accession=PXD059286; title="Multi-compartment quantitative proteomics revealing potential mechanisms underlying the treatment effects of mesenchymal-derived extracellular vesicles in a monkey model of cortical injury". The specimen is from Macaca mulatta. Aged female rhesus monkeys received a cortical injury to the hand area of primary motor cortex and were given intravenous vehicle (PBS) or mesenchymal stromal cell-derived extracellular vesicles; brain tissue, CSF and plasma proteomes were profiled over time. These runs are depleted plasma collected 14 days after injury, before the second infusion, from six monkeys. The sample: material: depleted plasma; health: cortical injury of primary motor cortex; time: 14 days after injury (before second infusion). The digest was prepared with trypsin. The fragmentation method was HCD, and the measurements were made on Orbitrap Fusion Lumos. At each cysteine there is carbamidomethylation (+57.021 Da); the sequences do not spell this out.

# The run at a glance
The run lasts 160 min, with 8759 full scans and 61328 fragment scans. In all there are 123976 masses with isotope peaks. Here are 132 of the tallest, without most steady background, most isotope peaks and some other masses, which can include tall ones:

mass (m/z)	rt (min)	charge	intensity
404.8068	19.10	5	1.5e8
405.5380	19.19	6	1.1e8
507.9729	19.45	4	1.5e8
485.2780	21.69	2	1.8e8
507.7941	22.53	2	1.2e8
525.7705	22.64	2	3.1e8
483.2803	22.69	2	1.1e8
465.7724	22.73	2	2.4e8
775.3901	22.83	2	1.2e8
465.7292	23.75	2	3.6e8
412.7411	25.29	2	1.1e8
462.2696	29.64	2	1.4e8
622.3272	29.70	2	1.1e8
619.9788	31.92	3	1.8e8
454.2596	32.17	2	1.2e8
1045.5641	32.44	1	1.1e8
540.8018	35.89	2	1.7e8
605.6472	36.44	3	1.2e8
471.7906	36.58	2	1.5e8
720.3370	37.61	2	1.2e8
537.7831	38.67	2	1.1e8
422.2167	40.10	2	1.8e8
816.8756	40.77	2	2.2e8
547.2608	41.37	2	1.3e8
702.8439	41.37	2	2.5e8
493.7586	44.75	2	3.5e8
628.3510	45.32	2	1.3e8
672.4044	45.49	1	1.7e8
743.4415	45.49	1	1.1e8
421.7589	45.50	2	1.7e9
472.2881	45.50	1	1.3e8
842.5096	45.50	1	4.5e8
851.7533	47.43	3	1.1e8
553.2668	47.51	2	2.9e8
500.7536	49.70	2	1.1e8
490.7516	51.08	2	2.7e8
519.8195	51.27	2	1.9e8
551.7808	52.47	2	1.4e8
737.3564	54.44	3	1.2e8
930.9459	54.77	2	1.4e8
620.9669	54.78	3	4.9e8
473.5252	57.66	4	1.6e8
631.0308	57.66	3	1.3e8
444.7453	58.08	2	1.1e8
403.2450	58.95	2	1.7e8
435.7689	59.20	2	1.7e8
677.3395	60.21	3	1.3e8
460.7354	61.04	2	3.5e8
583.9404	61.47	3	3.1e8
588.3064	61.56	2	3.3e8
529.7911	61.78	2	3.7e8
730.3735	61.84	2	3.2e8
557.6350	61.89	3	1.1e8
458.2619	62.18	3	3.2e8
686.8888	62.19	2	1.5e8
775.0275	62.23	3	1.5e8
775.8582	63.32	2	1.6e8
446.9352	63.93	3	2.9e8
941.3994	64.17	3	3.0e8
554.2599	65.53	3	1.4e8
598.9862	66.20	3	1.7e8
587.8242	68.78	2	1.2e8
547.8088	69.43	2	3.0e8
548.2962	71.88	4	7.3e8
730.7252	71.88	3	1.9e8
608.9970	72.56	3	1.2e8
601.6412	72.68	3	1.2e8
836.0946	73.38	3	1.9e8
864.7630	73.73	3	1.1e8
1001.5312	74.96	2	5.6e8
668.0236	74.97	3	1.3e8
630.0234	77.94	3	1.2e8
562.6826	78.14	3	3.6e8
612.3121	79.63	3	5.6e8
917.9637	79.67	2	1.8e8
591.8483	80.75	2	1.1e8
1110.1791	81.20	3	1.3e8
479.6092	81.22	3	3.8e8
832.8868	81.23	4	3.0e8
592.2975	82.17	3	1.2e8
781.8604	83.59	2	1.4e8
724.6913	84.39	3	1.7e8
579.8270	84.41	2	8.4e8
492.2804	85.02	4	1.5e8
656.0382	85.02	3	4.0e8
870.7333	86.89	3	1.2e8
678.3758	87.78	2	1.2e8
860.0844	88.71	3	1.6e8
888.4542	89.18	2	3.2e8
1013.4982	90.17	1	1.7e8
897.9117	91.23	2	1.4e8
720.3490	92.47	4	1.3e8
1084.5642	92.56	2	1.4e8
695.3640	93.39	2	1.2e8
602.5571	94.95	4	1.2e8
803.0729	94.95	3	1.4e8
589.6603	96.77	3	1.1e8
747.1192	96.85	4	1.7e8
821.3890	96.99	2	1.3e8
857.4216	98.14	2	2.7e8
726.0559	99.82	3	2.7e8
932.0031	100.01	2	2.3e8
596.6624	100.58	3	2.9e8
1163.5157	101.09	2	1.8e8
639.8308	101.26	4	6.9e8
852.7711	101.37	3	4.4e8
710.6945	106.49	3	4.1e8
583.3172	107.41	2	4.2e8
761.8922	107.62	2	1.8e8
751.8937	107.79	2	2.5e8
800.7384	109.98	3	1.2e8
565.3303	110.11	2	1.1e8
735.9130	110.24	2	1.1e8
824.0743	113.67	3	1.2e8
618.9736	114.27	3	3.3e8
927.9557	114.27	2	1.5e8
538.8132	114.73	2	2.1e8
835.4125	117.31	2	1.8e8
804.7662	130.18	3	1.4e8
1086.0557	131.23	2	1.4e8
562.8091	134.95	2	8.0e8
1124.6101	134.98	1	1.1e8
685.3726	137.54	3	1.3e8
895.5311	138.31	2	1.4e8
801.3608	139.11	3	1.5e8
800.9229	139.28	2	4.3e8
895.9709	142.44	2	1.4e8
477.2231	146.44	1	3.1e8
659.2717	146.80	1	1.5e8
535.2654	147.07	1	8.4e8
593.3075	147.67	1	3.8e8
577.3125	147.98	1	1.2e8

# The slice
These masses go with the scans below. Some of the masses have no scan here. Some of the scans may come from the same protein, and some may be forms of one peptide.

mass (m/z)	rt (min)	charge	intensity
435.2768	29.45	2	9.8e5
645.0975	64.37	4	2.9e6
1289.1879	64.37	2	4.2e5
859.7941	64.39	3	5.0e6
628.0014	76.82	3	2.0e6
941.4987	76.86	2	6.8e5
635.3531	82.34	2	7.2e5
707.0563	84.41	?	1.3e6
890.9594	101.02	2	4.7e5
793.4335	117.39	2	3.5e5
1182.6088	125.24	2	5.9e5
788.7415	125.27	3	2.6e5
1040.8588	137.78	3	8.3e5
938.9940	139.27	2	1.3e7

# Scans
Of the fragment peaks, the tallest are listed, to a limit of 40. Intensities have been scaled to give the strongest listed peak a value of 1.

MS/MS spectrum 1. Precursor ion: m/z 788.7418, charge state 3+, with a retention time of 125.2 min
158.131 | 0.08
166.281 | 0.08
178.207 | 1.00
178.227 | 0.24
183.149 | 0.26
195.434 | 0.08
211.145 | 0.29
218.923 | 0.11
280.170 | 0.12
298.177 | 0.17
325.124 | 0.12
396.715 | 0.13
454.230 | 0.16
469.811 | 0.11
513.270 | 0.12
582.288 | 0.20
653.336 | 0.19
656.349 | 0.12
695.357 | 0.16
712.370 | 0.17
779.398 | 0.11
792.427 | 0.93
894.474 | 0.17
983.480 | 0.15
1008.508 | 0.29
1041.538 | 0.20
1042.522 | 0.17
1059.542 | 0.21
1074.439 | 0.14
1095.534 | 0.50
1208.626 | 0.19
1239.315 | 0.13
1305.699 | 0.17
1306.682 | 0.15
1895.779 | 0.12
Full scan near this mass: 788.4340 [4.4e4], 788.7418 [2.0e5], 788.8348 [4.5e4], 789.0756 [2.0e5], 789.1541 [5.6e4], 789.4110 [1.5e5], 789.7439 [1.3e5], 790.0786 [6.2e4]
Likeliest peptide: LEGGLNQLSFPLSSEPIQGSYK
Certainty: probable, 90%
Fragment ions:
454.23,y4
582.29,y5
792.43,y7
396.72,y7++
1008.51,y9
1095.53,y10
1208.63,y11
653.34,y12++
712.37,b7
1059.54,b10
894.47,b9-H2O
1041.54,b10-H2O
1042.52,b10-NH3
183.15,int. PL-CO
211.15,int. PL
298.18,int. PLS

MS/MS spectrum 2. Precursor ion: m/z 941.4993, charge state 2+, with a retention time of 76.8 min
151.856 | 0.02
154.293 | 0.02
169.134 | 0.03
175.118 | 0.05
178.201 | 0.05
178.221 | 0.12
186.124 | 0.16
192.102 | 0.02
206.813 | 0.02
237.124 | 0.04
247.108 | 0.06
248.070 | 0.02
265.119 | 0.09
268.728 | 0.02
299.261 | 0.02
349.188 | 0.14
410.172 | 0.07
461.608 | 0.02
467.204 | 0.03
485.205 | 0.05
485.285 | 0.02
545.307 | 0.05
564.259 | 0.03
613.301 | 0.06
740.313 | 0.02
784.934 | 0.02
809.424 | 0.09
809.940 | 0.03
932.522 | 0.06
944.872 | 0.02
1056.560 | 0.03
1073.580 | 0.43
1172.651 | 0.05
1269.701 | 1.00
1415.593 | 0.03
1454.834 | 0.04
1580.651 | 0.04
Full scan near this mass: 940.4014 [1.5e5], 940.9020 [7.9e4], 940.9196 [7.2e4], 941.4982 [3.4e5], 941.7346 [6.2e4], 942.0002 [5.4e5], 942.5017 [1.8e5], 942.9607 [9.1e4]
Likeliest peptide: YTYGKPVPGLATVSLCR
Certainty: probable, 90%
Fragment ions:
175.12,y1
1073.58,y10
1172.65,y11
1269.70,y12
1454.83,y14
265.12,b2
485.21,b4
613.30,b5
809.42,b7
1056.56,y10-NH3
247.11,b2-H2O
410.17,b3-H2O
237.12,a2
186.12,int. GK
349.19,int. YGK

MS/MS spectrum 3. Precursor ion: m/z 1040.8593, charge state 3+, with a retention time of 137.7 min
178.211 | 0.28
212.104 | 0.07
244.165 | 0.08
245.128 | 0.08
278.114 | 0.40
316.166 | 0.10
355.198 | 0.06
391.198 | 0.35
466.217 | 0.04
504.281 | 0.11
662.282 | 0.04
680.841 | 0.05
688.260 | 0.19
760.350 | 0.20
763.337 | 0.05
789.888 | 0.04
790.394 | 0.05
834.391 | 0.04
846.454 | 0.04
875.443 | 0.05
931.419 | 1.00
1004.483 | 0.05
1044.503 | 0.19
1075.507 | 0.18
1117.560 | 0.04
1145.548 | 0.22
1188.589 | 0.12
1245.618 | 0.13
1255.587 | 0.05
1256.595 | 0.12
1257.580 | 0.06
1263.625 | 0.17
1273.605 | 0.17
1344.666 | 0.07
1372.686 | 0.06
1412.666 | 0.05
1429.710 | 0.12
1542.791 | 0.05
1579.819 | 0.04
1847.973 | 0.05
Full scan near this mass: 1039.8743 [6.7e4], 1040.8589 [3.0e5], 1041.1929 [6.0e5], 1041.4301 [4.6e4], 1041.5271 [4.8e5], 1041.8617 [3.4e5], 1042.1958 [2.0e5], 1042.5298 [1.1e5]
Likeliest peptide: YNILPEKEEFPFALGVQTLPATCEEPK
Certainty: secure, 99%
Fragment ions:
244.17,y2
662.28,y5
763.34,y6
931.42,y8
466.22,y8++
1044.50,y9
1145.55,y10
1273.61,y11
1372.69,y12
1429.71,y13
1542.79,y14
278.11,b2
391.20,b3
504.28,b4
1263.63,b10
680.84,b11++
789.89,b13++
1847.97,b16
355.20,y3-H2O
1255.59,y11-H2O
1256.60,y11-NH3
1412.67,y13-NH3
1245.62,b10-H2O
245.13,int. FP
316.17,int. PFA
688.26,int. PATCEE
760.35,int. PEKEEF
790.39,b13++ isotope

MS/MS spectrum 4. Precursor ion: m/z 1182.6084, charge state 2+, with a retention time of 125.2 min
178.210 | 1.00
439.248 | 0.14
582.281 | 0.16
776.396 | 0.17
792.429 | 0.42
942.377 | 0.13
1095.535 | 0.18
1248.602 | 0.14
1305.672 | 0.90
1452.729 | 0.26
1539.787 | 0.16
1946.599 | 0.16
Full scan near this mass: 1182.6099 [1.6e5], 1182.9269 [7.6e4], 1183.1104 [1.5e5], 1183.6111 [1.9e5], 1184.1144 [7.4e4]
The same neutral mass as scan 1, in a different charge state and at about the same time. Shared peaks include scan 1's y5, y7 and y10.
Likeliest peptide: LEGGLNQLSFPLSSEPIQGSYK
Certainty: probable, 90%
Fragment ions:
582.28,y5
792.43,y7
1095.54,y10
1305.67,y12
1452.73,y13
1539.79,y14

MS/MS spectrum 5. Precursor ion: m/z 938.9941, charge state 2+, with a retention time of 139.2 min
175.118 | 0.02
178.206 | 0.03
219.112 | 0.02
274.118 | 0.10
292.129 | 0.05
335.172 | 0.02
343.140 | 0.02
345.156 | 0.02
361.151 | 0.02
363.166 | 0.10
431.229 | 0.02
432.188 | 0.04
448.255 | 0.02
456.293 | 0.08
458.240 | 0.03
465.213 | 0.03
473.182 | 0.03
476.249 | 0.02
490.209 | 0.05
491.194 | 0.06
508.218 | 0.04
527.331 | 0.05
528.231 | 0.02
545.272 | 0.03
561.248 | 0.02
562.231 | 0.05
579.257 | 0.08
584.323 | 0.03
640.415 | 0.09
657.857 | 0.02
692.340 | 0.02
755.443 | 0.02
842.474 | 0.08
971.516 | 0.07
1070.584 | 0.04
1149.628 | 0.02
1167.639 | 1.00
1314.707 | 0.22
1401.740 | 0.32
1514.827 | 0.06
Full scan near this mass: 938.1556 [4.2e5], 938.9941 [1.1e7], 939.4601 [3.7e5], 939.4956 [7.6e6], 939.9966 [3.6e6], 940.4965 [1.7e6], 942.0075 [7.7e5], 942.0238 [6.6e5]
Likeliest peptide: GSFALSFPVESDIAPIAR
Certainty: secure, 99%
Fragment ions:
175.12,y1
456.29,y4
527.33,y5
640.42,y6
755.44,y7
842.47,y8
971.52,y9
1070.58,y10
1167.64,y11
584.32,y11++
1314.71,y12
657.86,y12++
1401.74,y13
1514.83,y14
292.13,b3
363.17,b4
476.25,b5
1149.63,y11-H2O
274.12,b3-H2O
345.16,b4-H2O
458.24,b5-H2O
545.27,b6-H2O
692.34,b7-H2O
335.17,a4
448.26,a5
219.11,int. FA
431.23,int. SFPV
528.23,int. PVESD

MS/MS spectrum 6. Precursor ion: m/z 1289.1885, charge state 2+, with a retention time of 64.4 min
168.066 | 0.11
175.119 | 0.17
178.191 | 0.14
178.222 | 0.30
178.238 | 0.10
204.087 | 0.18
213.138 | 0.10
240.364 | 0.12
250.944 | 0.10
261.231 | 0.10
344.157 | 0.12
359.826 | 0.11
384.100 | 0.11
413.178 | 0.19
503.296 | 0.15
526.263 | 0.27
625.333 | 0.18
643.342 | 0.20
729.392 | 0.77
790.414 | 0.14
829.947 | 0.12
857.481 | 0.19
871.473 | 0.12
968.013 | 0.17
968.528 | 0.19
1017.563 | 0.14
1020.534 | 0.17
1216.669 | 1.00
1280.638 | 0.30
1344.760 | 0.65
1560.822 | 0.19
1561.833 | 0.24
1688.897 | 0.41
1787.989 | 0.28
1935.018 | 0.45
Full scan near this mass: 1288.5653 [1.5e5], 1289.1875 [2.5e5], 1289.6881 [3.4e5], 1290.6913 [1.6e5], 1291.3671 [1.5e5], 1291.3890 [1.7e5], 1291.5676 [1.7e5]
Likeliest peptide: NTQSLVFVQTDKPVYKPEQTVR
Certainty: secure, 98%
Fragment ions:
175.12,y1
503.30,y4
729.39,y6
857.48,y7
1020.53,y8
1216.67,y10
1344.76,y11
1560.82,y13
1688.90,y14
1787.99,y15
1935.02,y16
968.01,y16++
1017.56,y17++
344.16,b3
643.34,b6
790.41,b7
413.18,b4-H2O
526.26,b5-H2O
625.33,b6-H2O
871.47,b8-H2O
1561.83,y13 isotope

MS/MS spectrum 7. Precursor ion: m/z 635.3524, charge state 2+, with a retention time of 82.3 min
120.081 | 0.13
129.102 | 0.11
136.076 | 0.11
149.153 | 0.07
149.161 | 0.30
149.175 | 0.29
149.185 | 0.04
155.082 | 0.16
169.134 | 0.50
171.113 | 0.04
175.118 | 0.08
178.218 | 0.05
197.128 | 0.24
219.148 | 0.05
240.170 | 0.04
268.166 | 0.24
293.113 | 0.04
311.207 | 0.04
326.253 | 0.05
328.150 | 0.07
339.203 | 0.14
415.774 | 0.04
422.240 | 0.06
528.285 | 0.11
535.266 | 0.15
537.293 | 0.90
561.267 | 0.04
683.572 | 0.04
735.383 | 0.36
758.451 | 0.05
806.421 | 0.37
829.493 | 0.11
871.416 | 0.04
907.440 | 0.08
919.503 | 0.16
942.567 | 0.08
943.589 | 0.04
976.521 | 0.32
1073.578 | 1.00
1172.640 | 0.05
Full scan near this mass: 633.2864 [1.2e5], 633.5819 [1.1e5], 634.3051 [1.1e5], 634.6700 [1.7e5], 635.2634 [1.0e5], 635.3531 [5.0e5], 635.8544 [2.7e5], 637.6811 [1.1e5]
Against scan 2, the neutral mass is about 612.29 Da lighter. Shared peaks include that scan's y1, y10 and y11. Moved by the same mass: scan 2's b7 to 197.13 (b2 here).
Likeliest peptide: PVPGLATVSLCR
Certainty: secure, 99%
Fragment ions:
175.12,y1
535.27,y4
735.38,y6
806.42,y7
919.50,y8
976.52,y9
1073.58,y10
537.29,y10++
1172.64,y11
197.13,b2
528.29,y10-H2O++
169.13,a2
155.08,int. PG
171.11,int. GL
268.17,int. PGL
339.20,int. PGLA

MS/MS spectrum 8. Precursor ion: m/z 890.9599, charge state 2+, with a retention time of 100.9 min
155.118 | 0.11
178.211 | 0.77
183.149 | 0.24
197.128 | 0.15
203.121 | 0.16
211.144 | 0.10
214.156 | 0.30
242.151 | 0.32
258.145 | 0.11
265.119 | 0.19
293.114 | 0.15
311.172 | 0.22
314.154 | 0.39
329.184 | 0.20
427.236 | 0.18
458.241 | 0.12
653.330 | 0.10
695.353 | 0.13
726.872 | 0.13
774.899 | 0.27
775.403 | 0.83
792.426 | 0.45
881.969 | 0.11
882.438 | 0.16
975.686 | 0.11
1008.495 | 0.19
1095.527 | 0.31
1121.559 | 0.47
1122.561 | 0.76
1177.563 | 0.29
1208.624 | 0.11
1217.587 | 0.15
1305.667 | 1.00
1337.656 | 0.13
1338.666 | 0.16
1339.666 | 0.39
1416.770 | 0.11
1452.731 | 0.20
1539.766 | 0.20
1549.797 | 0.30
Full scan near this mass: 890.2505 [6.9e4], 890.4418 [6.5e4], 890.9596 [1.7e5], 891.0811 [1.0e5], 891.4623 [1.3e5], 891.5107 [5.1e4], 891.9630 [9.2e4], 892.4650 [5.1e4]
Relative to scan 4, the neutral mass is about 583.30 Da lighter. Shared peaks include that scan's y7, y10, y12, y13 and y14.
Likeliest peptide: QLSFPLSSEPIQGSYK
Certainty: probable, 90%
Fragment ions:
792.43,y7
1008.50,y9
1095.53,y10
1208.62,y11
1305.67,y12
653.33,y12++
1452.73,y13
726.87,y13++
1539.77,y14
242.15,b2
329.18,b3
775.40,y7-NH3
311.17,b3-H2O
458.24,b4-H2O
214.16,a2
881.97,precursor-H2O++
882.44,precursor-NH3++
183.15,int. PL-CO
211.14,int. PL

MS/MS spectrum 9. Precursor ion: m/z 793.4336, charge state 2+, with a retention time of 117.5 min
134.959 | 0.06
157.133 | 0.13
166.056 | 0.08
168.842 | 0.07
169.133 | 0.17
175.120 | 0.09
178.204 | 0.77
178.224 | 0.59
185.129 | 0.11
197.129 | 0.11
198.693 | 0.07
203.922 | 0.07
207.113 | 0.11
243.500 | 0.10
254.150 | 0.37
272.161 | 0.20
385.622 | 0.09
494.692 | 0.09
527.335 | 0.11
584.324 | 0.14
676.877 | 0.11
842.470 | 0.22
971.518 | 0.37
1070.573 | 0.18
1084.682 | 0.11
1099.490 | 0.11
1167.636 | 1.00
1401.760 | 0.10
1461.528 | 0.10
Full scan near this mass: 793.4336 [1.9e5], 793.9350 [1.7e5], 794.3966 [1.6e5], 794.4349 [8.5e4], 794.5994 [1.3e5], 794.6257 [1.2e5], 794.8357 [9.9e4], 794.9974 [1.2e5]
Compared with scan 5, this peptide measures about 291.12 Da lighter. Shared peaks include scan 5's y1, y5, y8, y9, y10, y11, y11++ and y13. Shifted by that mass: that scan's b5 to 185.13 (b2 here).
Likeliest peptide: ALSFPVESDIAPIAR
Certainty: secure, 99%
Fragment ions:
175.12,y1
527.34,y5
842.47,y8
971.52,y9
1070.57,y10
1167.64,y11
584.32,y11++
1401.76,y13
185.13,b2
272.16,b3
254.15,b3-H2O
157.13,a2
169.13,int. PV-CO
197.13,int. PV

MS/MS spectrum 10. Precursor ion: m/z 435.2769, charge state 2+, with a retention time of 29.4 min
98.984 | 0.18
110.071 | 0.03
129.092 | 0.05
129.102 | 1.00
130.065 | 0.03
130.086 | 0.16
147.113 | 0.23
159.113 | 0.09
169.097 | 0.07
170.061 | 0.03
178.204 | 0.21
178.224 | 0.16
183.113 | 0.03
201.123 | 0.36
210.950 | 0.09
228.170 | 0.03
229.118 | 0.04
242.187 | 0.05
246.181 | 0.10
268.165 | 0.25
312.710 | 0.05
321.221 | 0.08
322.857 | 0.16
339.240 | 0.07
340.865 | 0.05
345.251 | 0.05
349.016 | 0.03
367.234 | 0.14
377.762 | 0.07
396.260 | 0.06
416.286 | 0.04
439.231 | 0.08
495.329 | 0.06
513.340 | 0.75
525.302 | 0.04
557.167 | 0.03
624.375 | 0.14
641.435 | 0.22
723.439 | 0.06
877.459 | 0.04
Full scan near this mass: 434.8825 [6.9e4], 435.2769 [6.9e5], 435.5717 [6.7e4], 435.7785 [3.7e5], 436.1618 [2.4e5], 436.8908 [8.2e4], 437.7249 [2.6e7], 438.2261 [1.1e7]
Likeliest peptide: DLKPAVVK
Certainty: secure, 99%
Fragment ions:
147.11,y1
246.18,y2
345.25,y3
416.29,y4
513.34,y5
641.44,y6
321.22,y6++
377.76,y7++
229.12,b2
525.30,b5
624.38,b6
723.44,b7
129.10,y1-H2O
130.09,y1-NH3
228.17,y2-H2O
312.71,y6-NH3++
201.12,a2
169.10,int. PA
242.19,int. LK
268.17,int. PAV
339.24,int. LKP
367.23,int. PAVV
396.26,int. KPAV

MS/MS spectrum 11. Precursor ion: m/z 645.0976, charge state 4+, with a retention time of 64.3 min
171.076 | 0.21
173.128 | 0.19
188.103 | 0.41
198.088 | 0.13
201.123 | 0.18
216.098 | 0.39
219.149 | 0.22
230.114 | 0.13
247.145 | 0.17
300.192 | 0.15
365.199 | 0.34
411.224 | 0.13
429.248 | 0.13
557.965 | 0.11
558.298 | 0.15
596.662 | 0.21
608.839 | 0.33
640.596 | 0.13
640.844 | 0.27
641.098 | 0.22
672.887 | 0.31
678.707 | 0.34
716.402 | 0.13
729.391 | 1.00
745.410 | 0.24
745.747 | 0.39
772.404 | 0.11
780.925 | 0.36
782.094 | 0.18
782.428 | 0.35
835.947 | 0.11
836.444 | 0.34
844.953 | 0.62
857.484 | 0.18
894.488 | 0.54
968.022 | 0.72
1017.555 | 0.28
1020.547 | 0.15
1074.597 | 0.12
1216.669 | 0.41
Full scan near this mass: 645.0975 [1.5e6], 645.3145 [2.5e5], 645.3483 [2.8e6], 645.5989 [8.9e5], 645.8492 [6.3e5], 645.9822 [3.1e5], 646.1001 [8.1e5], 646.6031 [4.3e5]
The same neutral mass as scan 6, at another charge and at about the same time. The peaks in common include scan 6's y6, y7, y8, y10 and y16++.
Likeliest peptide: NTQSLVFVQTDKPVYKPEQTVR
Certainty: secure, 99%
Fragment ions:
729.39,y6
365.20,y6++
857.48,y7
429.25,y7++
1020.55,y8
1216.67,y10
608.84,y10++
672.89,y11++
780.93,y13++
844.95,y14++
894.49,y15++
596.66,y15+++
968.02,y16++
678.71,y17+++
716.40,y18+++
745.41,y19+++
216.10,b2
835.95,y14-H2O++
836.44,y14-NH3++
198.09,b2-H2O
772.40,b7-H2O
188.10,a2
640.60,precursor-H2O++++
640.84,precursor-NH3++++
173.13,int. SL-CO
201.12,int. SL
219.15,int. VF-CO
230.11,int. TQ
247.15,int. VF
300.19,int. SLV
641.10,precursor-NH3++++ isotope
745.75,y19+++ isotope

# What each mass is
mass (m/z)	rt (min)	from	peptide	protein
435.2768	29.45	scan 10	DLKPAVVK	a variant or close relative of A2M
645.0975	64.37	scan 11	NTQSLVFVQTDKPVYKPEQTVR	a variant or close relative of A2M
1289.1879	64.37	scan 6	NTQSLVFVQTDKPVYKPEQTVR	a variant or close relative of A2M
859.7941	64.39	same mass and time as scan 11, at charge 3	NTQSLVFVQTDKPVYKPEQTVR	a variant or close relative of A2M
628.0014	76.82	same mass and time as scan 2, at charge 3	YTYGKPVPGLATVSLCR	a variant or close relative of A2M
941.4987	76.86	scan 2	YTYGKPVPGLATVSLCR	a variant or close relative of A2M
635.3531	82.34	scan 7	PVPGLATVSLCR	a variant or close relative of A2M
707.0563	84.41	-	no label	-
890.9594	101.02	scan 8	QLSFPLSSEPIQGSYK	a variant or close relative of A2M
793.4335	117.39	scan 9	ALSFPVESDIAPIAR	a variant or close relative of A2M
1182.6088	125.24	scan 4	LEGGLNQLSFPLSSEPIQGSYK	a variant or close relative of A2M
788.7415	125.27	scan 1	LEGGLNQLSFPLSSEPIQGSYK	a variant or close relative of A2M
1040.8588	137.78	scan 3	YNILPEKEEFPFALGVQTLPATCEEPK	a variant or close relative of A2M
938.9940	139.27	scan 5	GSFALSFPVESDIAPIAR	a variant or close relative of A2M

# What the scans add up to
- Scans 1, 2, 3, 4, 5, 6, 7, 8, 9, 10 and 11: 9 peptides of Alpha-2-macroglobulin (A2M, I0FKF5) or of its close relatives.